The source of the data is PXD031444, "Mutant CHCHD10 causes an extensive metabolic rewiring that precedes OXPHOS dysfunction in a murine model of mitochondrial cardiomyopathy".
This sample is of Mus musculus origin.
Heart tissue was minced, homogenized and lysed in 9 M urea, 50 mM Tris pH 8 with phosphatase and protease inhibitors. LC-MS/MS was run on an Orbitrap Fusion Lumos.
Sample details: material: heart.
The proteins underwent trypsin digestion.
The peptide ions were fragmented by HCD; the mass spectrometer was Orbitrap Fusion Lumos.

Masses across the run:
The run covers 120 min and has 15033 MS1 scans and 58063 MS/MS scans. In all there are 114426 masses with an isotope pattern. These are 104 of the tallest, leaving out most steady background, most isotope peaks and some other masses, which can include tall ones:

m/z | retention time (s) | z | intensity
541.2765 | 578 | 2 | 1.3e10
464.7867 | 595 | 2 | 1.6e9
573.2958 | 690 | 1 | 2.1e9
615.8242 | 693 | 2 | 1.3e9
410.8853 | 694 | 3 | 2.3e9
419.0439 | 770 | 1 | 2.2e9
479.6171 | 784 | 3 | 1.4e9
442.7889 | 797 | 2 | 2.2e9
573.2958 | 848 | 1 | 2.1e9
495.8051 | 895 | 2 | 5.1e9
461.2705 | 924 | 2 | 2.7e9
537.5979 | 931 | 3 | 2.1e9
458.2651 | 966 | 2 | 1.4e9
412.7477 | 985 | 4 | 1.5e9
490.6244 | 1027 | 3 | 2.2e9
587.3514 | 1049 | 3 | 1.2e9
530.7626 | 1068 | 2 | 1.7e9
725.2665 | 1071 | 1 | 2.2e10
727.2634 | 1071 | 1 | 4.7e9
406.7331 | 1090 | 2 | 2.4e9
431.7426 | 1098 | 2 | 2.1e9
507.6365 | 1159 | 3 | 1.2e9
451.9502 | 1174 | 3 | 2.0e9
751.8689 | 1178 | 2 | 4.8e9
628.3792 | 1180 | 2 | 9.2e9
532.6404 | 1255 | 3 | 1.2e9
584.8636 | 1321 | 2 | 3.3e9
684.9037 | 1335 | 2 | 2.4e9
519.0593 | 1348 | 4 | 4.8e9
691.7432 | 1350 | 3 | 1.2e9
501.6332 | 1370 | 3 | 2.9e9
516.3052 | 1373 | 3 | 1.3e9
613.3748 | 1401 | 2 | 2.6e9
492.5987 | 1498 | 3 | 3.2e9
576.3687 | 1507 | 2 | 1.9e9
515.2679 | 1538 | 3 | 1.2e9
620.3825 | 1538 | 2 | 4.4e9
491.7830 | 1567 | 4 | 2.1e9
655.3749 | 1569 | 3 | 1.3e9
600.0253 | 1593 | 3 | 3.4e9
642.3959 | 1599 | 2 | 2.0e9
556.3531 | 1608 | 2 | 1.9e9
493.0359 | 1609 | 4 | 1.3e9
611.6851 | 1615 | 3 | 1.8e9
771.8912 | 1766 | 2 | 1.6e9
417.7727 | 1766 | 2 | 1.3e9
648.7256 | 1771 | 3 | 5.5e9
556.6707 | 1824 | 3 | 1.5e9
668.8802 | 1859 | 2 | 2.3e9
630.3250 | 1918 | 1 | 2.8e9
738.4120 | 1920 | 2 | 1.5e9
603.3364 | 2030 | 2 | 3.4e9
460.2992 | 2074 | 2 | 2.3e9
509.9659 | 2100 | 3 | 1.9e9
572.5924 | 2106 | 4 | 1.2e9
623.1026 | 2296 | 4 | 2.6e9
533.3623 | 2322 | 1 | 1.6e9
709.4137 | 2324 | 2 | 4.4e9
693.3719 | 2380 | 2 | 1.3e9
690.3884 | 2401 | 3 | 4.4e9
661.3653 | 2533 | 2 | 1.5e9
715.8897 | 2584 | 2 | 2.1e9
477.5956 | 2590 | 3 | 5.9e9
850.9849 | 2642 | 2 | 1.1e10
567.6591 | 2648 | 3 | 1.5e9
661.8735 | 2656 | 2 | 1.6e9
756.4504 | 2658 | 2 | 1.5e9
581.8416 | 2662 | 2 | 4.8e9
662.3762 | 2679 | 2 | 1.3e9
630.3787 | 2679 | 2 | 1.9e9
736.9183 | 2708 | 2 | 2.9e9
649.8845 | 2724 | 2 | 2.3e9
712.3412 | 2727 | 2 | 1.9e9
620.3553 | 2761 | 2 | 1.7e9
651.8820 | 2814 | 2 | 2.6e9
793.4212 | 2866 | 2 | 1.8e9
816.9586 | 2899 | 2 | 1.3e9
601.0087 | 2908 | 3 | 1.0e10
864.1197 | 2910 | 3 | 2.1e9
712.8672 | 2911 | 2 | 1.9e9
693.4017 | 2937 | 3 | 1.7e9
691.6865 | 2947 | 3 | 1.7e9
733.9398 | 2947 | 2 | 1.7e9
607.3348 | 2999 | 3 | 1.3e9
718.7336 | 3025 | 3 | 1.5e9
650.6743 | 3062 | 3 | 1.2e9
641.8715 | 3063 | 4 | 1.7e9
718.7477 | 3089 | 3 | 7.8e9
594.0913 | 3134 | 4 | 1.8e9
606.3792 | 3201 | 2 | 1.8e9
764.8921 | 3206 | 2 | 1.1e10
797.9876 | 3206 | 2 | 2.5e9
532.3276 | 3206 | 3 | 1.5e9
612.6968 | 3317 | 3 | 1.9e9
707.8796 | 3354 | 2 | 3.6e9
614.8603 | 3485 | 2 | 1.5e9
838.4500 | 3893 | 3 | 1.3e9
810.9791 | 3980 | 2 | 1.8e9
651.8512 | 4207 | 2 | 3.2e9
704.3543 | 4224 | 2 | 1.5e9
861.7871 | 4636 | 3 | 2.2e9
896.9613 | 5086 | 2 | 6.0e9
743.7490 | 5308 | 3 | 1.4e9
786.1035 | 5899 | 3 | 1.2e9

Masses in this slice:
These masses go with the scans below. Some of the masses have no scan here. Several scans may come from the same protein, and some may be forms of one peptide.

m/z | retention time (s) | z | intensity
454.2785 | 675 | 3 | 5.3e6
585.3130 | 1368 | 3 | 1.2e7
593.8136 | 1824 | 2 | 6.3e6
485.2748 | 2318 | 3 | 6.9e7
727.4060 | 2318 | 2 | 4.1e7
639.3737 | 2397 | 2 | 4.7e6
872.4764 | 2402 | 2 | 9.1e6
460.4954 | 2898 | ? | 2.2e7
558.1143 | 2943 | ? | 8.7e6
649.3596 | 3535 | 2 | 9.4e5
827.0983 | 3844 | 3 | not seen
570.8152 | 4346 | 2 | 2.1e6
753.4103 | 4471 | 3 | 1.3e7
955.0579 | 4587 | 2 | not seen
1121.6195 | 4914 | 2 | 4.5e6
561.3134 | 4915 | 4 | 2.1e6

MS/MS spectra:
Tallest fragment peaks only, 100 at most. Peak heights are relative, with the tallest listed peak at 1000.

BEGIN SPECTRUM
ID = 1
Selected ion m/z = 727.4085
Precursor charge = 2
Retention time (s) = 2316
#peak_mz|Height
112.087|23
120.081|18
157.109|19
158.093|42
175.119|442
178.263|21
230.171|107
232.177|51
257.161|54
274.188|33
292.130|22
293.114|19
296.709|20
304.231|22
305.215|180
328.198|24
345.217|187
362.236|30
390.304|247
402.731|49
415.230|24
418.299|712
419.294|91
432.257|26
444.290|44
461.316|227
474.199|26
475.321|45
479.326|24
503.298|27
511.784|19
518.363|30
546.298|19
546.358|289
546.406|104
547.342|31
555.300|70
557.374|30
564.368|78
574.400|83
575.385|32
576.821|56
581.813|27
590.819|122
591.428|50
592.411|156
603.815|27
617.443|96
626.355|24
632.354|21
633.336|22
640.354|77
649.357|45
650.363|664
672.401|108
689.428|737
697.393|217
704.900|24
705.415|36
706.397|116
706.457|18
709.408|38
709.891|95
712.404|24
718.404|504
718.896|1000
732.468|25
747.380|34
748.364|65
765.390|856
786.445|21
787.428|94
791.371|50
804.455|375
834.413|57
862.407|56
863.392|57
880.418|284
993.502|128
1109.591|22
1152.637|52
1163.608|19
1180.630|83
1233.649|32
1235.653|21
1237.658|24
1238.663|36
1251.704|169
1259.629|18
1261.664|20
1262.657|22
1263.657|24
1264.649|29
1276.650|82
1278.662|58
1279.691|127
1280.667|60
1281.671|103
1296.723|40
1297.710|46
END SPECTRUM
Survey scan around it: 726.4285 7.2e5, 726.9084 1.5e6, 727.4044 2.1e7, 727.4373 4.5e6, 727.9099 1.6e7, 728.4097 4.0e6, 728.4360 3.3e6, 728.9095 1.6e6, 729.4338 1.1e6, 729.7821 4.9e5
Peak identities:
- y1, 175.119
- y2, 274.188
- y4, 432.257
- y5, 503.298
- y6, 650.363
- y7, 765.390
- y8, 880.418
- y9, 993.502
- b1, 461.316
- b2, 574.400
- b3, 689.428
- b4, 804.455
- b6++, 511.784
- b7, 1109.591
- b7++, 555.300
- b8, 1180.630
- b8++, 590.819
- b9, 1279.691
- b9++, 640.354
- y1-H2O, 157.109
- y1-NH3, 158.093
- y2-NH3, 257.161
- y3-NH3, 328.198
- y4-NH3, 415.230
- y6-H2O, 632.354
- y6-NH3, 633.336
- y7-H2O, 747.380
- y7-NH3, 748.364
- y8-H2O, 862.407
- y8-NH3, 863.392
- b2-NH3, 557.374
- b3-NH3, 672.401
- b4-H2O, 786.445
- b4-NH3, 787.428
- b7-H2O++, 546.298
- b8-NH3, 1163.608
- b8-H2O++, 581.813
- a2, 546.406
- a8, 1152.637
- a9, 1251.704
- prec-H2O++, 718.404
- prec-NH3++, 718.896
- imm(R-NH3), 112.087
- imm(F), 120.081
- whole tag, 305.215
Peptide: (tmtpro)-RLN(deam)DFASAVR
Confidence in the match: 99%
Other contenders: none
Source protein: Cytochrome c oxidase subunit 5A, mitochondrial (Cox5a, P12787)

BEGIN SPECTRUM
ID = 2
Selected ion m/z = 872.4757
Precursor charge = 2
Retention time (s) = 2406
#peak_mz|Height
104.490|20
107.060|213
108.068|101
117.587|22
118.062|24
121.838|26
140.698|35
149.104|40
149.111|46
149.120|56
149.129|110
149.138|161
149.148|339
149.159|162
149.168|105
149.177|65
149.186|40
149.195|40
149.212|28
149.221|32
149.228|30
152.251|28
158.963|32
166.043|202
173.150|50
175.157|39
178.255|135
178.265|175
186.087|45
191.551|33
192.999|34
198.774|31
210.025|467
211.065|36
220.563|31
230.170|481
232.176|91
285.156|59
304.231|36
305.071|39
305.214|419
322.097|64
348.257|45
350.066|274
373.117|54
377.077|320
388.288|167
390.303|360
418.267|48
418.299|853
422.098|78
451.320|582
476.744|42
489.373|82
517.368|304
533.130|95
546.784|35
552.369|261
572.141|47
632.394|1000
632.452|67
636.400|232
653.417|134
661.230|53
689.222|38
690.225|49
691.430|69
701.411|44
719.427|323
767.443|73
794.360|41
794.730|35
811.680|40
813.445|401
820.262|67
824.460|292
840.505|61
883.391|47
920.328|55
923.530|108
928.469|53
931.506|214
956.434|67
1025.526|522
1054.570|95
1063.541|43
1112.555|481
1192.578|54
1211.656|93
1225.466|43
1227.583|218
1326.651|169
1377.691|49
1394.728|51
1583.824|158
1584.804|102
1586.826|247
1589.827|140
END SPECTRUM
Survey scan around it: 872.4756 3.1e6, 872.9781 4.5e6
Peak identities:
- y1, 451.320
- y2, 552.369
- y3, 653.417
- y4, 813.445
- y5, 928.469
- y6, 1025.526
- y7, 1112.555
- y8, 1227.583
- y9, 1326.651
- b1, 418.299
- b2, 517.368
- b3, 632.394
- b4, 719.427
- b6, 931.506
- b8, 1192.578
- b4-H2O, 701.411
- a1, 390.303
- a2, 489.373
- a4, 691.430
- internal-PDC(cam), 373.117
- whole tag, 305.214
Peptide: (tmtpro)-LVDSPDC(cam)TTK(tmtpro)
Confidence in the match: 99%
Other contenders: none
Source protein: Plasma kallikrein (Klkb1, P26262)

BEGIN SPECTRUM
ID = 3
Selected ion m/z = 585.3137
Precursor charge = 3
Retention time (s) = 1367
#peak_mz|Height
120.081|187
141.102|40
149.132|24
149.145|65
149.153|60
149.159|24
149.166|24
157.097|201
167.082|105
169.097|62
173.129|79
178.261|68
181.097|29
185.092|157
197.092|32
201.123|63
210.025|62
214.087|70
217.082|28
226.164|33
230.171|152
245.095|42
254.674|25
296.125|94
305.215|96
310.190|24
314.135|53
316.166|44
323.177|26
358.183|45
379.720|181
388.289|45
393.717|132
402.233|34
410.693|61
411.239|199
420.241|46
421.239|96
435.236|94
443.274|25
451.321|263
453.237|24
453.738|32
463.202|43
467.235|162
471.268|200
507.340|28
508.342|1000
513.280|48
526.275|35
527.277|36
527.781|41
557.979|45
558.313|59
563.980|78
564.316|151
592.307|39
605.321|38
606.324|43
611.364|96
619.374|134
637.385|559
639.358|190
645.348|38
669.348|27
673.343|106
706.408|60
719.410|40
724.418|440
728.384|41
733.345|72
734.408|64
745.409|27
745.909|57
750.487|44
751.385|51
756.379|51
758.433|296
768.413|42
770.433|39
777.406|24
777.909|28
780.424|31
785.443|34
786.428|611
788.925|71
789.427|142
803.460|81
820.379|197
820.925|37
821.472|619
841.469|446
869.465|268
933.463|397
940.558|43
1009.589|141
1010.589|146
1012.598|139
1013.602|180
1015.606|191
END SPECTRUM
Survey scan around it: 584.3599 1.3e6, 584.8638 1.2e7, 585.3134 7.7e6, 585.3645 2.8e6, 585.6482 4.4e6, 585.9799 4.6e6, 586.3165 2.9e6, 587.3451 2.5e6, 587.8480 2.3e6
Peak identities: no assignments
Peptide: no peptide assigned

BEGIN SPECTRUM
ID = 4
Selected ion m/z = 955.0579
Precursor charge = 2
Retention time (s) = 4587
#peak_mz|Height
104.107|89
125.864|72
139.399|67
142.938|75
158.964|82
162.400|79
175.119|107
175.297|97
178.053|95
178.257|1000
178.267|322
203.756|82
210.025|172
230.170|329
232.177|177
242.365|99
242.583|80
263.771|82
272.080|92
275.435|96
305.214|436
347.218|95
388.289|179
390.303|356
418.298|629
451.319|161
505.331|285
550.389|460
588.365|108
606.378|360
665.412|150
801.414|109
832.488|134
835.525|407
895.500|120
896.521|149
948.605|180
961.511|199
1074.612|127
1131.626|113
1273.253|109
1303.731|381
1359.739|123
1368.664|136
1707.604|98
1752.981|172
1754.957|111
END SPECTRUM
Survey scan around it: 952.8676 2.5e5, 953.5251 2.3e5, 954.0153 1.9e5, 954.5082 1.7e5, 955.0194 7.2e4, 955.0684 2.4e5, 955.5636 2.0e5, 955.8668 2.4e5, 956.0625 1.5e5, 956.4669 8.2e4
Peak identities:
- y2, 550.389
- y3, 665.412
- y5, 835.525
- y6, 948.605
- y9, 1303.731
- b1, 418.298
- b2, 505.331
- b3, 606.378
- b5, 832.488
- b6, 961.511
- b7, 1074.612
- b8, 1131.626
- b10, 1359.739
- b11++, 896.521
- b3-H2O, 588.365
- a1, 390.303
- whole tag, 305.214
Peptide: (tmtpro)-ISTPEELGLDK(tmtpro)V
Confidence in the match: 99%
Other contenders: none
Source protein: Cytochrome c oxidase subunit 5A, mitochondrial (Cox5a, P12787)

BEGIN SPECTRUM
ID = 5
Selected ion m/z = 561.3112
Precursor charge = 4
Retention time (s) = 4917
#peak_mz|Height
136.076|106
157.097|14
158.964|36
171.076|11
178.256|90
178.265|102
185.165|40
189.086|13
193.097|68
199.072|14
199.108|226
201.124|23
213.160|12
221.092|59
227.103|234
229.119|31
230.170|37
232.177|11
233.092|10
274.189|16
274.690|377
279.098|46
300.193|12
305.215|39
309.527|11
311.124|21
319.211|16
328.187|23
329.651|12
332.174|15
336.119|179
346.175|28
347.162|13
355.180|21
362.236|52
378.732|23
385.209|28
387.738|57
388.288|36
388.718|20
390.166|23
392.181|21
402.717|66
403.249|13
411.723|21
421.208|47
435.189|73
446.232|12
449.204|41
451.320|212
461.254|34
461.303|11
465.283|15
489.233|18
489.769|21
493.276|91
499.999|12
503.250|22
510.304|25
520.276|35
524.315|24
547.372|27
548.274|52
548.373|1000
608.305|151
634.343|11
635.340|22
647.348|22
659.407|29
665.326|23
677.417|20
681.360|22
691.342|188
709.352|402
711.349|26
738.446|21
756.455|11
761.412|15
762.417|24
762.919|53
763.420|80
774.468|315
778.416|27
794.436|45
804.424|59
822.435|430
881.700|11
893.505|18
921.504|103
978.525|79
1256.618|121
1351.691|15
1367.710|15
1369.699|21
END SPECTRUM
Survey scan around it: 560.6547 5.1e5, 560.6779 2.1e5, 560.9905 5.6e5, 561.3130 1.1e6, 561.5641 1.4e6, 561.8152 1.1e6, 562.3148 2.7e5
Peak identities:
- y1, 451.320
- y2, 548.373
- y2++, 274.690
- y3, 677.417
- y4, 774.468
- y4++, 387.738
- b1, 362.236
- b2, 493.276
- b3, 608.305
- b4, 709.352
- b5, 822.435
- b6, 921.504
- b7, 978.525
- b9, 1256.618
- b10, 1369.699
- y3-H2O, 659.407
- y4-H2O, 756.455
- y4-H2O++, 378.732
- b4-H2O, 691.342
- b5-H2O, 804.424
- b10-H2O, 1351.691
- a2, 465.283
- a4, 681.360
- a5, 794.436
- a6, 893.505
- internal-VG, 157.097
- internal-LV-CO, 185.165
- internal-GY-CO, 193.097
- internal-PE-CO, 199.108
- internal-DL-CO, 201.124
- internal-LV, 213.160
- internal-GY, 221.092
- internal-PE, 227.103
- internal-DL, 229.119
- internal-YD, 279.098
- internal-DLV, 328.187
- internal-GYD, 336.119
- internal-YDL, 392.181
- internal-VGYD, 435.189
- internal-GYDL, 449.204
- imm(Y), 136.076
- whole tag, 305.215
Peptide: (tmtpro)-GMN(deam)TLVGYDLVPEPK(tmtpro)
Confidence in the match: 99%
Other contenders: none
Source protein: Cytochrome c oxidase subunit 5A, mitochondrial (Cox5a, P12787)

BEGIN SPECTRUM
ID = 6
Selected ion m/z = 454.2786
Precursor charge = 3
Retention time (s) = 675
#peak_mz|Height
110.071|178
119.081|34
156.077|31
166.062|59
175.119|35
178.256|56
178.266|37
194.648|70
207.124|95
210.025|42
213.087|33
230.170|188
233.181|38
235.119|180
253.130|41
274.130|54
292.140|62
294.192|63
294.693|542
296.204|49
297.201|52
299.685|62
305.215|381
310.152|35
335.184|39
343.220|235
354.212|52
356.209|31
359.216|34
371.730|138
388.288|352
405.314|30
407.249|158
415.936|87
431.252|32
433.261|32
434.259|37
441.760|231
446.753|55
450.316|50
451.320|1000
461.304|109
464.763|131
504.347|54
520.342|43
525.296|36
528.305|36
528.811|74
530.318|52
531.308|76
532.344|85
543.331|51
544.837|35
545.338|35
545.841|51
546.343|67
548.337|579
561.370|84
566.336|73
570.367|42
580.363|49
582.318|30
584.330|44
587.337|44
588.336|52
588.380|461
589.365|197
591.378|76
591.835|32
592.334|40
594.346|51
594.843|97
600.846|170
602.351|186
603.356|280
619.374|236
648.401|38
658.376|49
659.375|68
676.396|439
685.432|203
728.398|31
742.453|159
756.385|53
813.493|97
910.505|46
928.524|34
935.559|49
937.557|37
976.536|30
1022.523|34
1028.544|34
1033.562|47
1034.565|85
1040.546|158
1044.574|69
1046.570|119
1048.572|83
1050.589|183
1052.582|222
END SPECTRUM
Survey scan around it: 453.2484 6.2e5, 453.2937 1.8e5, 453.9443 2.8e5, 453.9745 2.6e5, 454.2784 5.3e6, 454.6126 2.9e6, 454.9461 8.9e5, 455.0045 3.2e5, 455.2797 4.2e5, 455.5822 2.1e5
Peak identities:
- y1, 451.320
- y2, 588.380
- y2++, 294.693
- y3, 685.432
- y3++, 343.220
- y4, 742.453
- y4++, 371.730
- y5, 813.493
- y5++, 407.249
- y6+++, 415.936
- b2, 548.337
- b3, 619.374
- b4, 676.396
- b6, 910.505
- y2-H2O, 570.367
- b2-NH3, 531.308
- b3-NH3, 602.351
- b4-NH3, 659.375
- b6-H2O++, 446.753
- a2, 520.342
- a3, 591.378
- a4, 648.401
- internal-PH-CO, 207.124
- internal-PH, 235.119
- internal-GPH, 292.140
- internal-K(tmtpro)A, 504.347
- internal-K(tmtpro)AG, 561.370
- imm(H), 110.071
- whole tag, 305.215
Peptide: DK(tmtpro)AGPHK(tmtpro)
Confidence in the match: 95%
Other contenders: none
Source protein: Cytochrome c oxidase subunit 5A, mitochondrial (Cox5a, P12787)

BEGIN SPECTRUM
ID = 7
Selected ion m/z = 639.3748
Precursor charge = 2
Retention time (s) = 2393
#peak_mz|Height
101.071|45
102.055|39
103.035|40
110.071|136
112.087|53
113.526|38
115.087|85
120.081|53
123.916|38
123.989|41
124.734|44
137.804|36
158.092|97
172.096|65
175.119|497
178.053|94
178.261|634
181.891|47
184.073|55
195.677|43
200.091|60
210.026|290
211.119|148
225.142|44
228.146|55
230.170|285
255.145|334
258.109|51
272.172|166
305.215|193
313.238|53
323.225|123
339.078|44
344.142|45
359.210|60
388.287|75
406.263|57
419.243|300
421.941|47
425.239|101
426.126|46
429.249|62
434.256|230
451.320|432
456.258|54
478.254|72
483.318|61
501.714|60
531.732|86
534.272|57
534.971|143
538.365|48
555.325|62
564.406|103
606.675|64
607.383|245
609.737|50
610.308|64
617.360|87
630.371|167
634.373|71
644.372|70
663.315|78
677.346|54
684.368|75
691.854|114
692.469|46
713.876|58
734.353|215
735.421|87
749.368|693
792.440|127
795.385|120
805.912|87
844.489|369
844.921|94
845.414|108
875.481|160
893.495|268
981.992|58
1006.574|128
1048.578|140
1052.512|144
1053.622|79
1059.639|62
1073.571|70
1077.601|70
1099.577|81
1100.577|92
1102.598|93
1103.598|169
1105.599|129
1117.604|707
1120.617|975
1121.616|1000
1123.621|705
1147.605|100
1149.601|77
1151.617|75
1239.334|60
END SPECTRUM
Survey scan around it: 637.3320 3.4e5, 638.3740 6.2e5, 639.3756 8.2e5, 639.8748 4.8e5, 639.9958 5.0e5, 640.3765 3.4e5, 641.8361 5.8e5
Peak identities:
- y1, 175.119
- y2, 272.172
- y6, 644.372
- y8, 844.489
- b1, 434.256
- b3, 634.373
- b4, 735.421
- b5, 792.440
- b6, 893.495
- b7, 1006.574
- y1-NH3, 158.092
- y2-NH3, 255.145
- b6-H2O, 875.481
- a1, 406.263
- prec-H2O++, 630.371
- imm(E), 102.055
- imm(R-NH3), 112.087
- whole tag, 305.215
Peptide: (tmtpro)-ESITGTLPR
Confidence in the match: 99%
Other contenders: none
Source protein: Plasma kallikrein (Klkb1, P26262)

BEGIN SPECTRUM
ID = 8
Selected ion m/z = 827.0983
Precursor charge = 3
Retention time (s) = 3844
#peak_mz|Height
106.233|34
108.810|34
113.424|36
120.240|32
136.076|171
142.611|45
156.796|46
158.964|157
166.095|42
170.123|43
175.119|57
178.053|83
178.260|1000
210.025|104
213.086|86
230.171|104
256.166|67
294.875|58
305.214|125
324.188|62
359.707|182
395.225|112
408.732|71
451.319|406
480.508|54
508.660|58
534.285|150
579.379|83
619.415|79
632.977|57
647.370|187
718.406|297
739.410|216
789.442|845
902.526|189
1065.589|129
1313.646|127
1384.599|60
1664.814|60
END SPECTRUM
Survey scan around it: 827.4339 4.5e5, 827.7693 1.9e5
Peak identities:
- y1, 451.319
- y2, 579.379
- y3, 739.410
- y8, 1313.646
- b3, 534.285
- b4, 647.370
- b5, 718.406
- b6, 789.442
- b7, 902.526
- b8, 1065.589
- internal-PD, 213.086
- internal-LAA, 256.166
- imm(Y), 136.076
- whole tag, 305.214
Peptide: (tmtpro)-GGDLAAIYTPDAQYC(cam)QK(tmtpro)
Confidence in the match: 99%
Other contenders: none
Source protein: Plasma kallikrein (Klkb1, P26262)

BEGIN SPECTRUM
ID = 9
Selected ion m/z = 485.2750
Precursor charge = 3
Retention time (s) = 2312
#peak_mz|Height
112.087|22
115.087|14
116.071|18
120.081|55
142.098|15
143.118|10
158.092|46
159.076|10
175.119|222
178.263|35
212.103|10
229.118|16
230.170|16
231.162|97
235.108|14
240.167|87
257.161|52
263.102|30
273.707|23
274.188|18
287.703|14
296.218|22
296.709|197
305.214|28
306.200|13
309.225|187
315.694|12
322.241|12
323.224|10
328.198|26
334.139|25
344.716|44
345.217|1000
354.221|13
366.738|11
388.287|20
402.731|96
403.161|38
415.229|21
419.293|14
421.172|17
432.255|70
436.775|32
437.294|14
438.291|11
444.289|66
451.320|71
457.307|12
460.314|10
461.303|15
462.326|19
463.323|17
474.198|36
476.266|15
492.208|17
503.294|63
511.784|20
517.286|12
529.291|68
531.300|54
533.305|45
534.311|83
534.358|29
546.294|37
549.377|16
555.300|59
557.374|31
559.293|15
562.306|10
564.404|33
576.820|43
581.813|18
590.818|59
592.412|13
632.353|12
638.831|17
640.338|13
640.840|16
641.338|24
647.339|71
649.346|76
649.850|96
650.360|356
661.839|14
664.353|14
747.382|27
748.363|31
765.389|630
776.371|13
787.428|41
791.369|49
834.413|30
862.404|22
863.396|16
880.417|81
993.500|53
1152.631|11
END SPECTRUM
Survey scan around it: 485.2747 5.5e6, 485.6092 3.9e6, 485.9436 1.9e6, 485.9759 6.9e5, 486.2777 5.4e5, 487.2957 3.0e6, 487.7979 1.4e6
Same neutral mass as scan 1, in a different charge state and at about the same time. Shared peaks include scan 1's y1, y2, y4, y5, y6, y7, y8 and y9.
Peak identities:
- y1, 175.119
- y2, 274.188
- y4, 432.255
- y5, 503.294
- y6, 650.360
- y7, 765.389
- y8, 880.417
- y9, 993.500
- b1++, 231.162
- b2++, 287.703
- b3++, 345.217
- b4++, 402.731
- b5++, 476.266
- b6++, 511.784
- b7++, 555.300
- b8++, 590.818
- y1-NH3, 158.092
- y2-NH3, 257.161
- y3-NH3, 328.198
- y4-NH3, 415.229
- y6-H2O, 632.353
- y7-H2O, 747.382
- y7-NH3, 748.363
- y8-H2O, 862.404
- y8-NH3, 863.396
- b2-NH3, 557.374
- b4-NH3, 787.428
- b7-H2O++, 546.294
- b8-H2O++, 581.813
- internal-AS, 159.076
- internal-LN(deam), 229.118
- internal-DF-CO, 235.108
- internal-DF, 263.102
- internal-DFA, 334.139
- internal-DFAS, 421.172
- imm(R-NH3), 112.087
- imm(F), 120.081
- whole tag, 305.214
Peptide: (tmtpro)-RLN(deam)DFASAVR
Confidence in the match: 99%
Other contenders: none
Source protein: Cytochrome c oxidase subunit 5A, mitochondrial (Cox5a, P12787)

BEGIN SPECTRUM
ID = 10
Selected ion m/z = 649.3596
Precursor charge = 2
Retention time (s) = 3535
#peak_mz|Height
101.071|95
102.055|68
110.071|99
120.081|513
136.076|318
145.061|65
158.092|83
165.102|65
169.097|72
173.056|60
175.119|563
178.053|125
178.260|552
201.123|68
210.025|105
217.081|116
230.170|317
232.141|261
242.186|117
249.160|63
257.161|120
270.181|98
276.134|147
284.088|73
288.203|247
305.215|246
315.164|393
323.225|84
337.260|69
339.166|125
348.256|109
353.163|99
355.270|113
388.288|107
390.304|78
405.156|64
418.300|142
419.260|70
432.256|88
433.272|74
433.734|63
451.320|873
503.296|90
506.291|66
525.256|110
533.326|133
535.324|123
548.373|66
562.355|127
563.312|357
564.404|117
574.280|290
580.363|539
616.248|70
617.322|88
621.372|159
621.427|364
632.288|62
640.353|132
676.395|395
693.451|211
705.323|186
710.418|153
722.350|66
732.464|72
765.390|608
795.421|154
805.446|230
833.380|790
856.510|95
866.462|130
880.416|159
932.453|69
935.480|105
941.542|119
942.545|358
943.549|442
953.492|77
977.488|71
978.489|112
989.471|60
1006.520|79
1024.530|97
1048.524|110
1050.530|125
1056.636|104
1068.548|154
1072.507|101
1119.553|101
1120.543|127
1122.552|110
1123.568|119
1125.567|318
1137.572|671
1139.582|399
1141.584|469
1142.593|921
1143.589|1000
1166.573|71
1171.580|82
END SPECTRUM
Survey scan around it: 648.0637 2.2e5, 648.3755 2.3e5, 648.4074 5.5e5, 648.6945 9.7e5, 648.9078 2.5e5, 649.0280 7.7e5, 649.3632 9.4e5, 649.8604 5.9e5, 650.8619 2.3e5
Relative to scan 1, the neutral mass is about 156.10 Da lighter. Recurring here: that scan's y1, y4, y5, y7 and y8. Shifted by that mass: that scan's b2 to 418.300 (b1 here), b3 to 533.326 (b2 here), b7 to 953.492 (b6 here), b8 to 1024.530 (b7 here).
Peak identities:
- y1, 175.119
- y4, 432.256
- y5, 503.296
- y7, 765.390
- y8, 880.416
- b1, 418.300
- b2, 533.326
- b4, 795.421
- b5, 866.462
- b6, 953.492
- b7, 1024.530
- y1-NH3, 158.092
- y2-NH3, 257.161
- b6-H2O, 935.480
- b7-H2O, 1006.520
- a1, 390.304
- prec-H2O++, 640.353
- imm(F), 120.081
- whole tag, 305.215
Peptide: (tmtpro)-LN(deam)DFASAVR
Confidence in the match: 99%
Other contenders: none
Source protein: Cytochrome c oxidase subunit 5A, mitochondrial (Cox5a, P12787)

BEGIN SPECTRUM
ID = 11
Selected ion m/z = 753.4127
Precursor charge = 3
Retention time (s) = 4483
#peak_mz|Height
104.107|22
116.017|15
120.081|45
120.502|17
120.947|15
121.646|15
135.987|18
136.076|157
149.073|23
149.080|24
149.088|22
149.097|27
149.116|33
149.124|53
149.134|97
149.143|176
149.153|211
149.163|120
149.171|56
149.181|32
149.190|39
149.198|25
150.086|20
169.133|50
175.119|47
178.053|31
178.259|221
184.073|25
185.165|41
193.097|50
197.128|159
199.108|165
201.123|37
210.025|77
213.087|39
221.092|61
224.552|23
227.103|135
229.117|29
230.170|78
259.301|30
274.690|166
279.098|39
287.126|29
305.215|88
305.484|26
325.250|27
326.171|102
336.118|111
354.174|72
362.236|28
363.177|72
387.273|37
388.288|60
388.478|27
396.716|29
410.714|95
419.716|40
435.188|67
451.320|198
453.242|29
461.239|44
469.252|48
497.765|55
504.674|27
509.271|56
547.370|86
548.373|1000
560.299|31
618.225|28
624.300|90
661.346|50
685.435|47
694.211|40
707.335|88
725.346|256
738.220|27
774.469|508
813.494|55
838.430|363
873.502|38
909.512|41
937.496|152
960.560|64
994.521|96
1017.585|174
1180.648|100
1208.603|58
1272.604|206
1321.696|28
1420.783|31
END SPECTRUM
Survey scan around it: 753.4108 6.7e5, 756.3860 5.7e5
Against scan 5, the neutral mass is about 16.00 Da heavier. The peaks in common include scan 5's b1, y1, y2, y2++ and y4. Moved by the same mass: that scan's b2 to 509.271, b3 to 624.300, b4 to 725.346, b5 to 838.430, b6 to 937.496.
Peak identities:
- y1, 451.320
- y2, 548.373
- y2++, 274.690
- y4, 774.469
- b1, 362.236
- b2, 509.271
- b3, 624.300
- b4, 725.346
- b5, 838.430
- b6, 937.496
- b7, 994.521
- b9, 1272.604
- b3-CH4SO, 560.299
- b4-CH4SO, 661.346
- b4-H2O, 707.335
- b6-CH4SO, 873.502
- b10-CH4SO, 1321.696
- internal-VP-CO, 169.133
- internal-GY-CO, 193.097
- internal-VP, 197.128
- internal-PE-CO, 199.108
- internal-DL-CO, 201.123
- internal-GY, 221.092
- internal-PE, 227.103
- internal-DL, 229.117
- internal-YD, 279.098
- internal-VPE, 326.171
- internal-GYD, 336.118
- internal-VGYD, 435.188
- imm(Y), 136.076
- whole tag, 305.215
Peptide: (tmtpro)-GM(ox)N(deam)TLVGYDLVPEPK(tmtpro)
Confidence in the match: 99%
Other contenders: none
Source protein: Cytochrome c oxidase subunit 5A, mitochondrial (Cox5a, P12787)

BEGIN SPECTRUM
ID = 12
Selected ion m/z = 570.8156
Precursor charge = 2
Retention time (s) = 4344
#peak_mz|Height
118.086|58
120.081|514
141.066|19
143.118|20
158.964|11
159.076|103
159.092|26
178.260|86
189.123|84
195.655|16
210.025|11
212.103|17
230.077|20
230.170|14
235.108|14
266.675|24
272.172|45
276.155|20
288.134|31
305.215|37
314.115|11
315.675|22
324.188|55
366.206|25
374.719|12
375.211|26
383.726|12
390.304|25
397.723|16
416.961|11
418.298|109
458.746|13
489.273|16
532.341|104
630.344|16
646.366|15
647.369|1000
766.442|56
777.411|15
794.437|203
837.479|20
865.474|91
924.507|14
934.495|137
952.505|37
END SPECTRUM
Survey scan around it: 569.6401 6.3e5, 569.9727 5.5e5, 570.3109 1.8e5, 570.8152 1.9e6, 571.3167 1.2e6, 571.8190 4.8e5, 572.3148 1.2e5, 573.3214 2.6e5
Peak identities:
- y1, 118.086
- y2, 189.123
- y3, 276.155
- b1, 418.298
- b2, 532.341
- b3, 647.369
- b4, 794.437
- b5, 865.474
- b6, 952.505
- b3-NH3, 630.344
- b4-NH3, 777.411
- b6-H2O, 934.495
- a1, 390.304
- a4, 766.442
- a5, 837.479
- a6, 924.507
- internal-AS-H2O, 141.066
- internal-AS, 159.076
- internal-ND, 230.077
- imm(F), 120.081
- whole tag, 305.215
Peptide: (tmtpro)-LNDFASAV
Confidence in the match: 99%
Other contenders: none
Source protein: Cytochrome c oxidase subunit 5A, mitochondrial (Cox5a, P12787)

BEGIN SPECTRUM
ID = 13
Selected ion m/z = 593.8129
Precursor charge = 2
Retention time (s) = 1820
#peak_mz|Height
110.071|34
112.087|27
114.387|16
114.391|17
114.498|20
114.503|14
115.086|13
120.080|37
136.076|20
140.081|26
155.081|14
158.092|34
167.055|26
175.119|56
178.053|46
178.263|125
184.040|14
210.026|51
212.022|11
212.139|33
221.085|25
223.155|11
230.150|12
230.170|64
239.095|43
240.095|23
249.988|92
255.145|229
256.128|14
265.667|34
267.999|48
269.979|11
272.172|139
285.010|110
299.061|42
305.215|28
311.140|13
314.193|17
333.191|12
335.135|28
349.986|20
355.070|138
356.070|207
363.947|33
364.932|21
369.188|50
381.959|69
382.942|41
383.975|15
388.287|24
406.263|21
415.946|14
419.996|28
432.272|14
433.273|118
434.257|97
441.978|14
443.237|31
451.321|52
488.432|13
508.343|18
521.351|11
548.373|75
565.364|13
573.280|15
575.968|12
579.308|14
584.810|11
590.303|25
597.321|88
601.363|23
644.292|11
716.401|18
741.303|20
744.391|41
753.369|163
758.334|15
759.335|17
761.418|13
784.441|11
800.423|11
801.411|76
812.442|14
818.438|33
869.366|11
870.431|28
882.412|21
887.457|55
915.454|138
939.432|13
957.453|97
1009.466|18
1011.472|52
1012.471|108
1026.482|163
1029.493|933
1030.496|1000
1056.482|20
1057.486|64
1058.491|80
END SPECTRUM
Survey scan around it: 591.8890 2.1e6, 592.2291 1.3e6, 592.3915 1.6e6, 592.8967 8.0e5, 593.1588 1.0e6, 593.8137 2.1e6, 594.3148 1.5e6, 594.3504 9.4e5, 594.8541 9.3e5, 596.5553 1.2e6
Peak identities:
- y1, 175.119
- y2, 272.172
- y4, 443.237
- y5, 590.303
- y6, 753.369
- b1, 434.257
- b2, 597.321
- b3, 744.391
- b4, 801.411
- b5, 915.454
- y1-NH3, 158.092
- y2-NH3, 255.145
- y3-NH3, 369.188
- y5-NH3, 573.280
- b2-H2O, 579.308
- a1, 406.263
- a3, 716.401
- a5, 887.457
- prec-H2O++, 584.810
- imm(R-NH3), 112.087
- imm(F), 120.080
- imm(Y), 136.076
- whole tag, 305.215
Peptide: (tmtpro)-EYFGNPR
Confidence in the match: 99%
Other contenders: none
Source protein: Integrin beta-5 (Itgb5, O70309)

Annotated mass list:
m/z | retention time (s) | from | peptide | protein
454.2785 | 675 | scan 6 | DK(tmtpro)AGPHK(tmtpro) | Cox5a
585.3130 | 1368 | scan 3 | unlabelled | -
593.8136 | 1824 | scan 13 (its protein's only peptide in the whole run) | (tmtpro)-EYFGNPR | Itgb5 (rests on one peptide)
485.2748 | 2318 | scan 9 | (tmtpro)-RLN(deam)DFASAVR | Cox5a
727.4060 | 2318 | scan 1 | (tmtpro)-RLN(deam)DFASAVR | Cox5a
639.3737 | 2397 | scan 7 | (tmtpro)-ESITGTLPR | Klkb1
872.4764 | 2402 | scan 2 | (tmtpro)-LVDSPDC(cam)TTK(tmtpro) | Klkb1
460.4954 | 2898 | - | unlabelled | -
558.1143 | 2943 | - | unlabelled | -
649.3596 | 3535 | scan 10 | (tmtpro)-LN(deam)DFASAVR | Cox5a
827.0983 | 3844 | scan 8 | (tmtpro)-GGDLAAIYTPDAQYC(cam)QK(tmtpro) | Klkb1
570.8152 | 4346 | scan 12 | (tmtpro)-LNDFASAV | Cox5a
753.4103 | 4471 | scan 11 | (tmtpro)-GM(ox)N(deam)TLVGYDLVPEPK(tmtpro) | Cox5a
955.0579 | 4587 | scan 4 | (tmtpro)-ISTPEELGLDK(tmtpro)V | Cox5a
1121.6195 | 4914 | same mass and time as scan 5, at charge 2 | (tmtpro)-GMN(deam)TLVGYDLVPEPK(tmtpro) | Cox5a
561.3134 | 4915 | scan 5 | (tmtpro)-GMN(deam)TLVGYDLVPEPK(tmtpro) | Cox5a

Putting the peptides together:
- Scans 1, 4, 5, 6, 9, 10, 11 and 12: 6 peptides of Cytochrome c oxidase subunit 5A, mitochondrial (Cox5a, P12787). These scans cover residues 69-83, 94-103, 110-116 and 135-146 of its 146 residues.
- Scans 2, 7 and 8: 3 peptides of Plasma kallikrein (Klkb1, P26262). These scans cover residues 33-49, 81-89 and 377-386 of its 638 residues.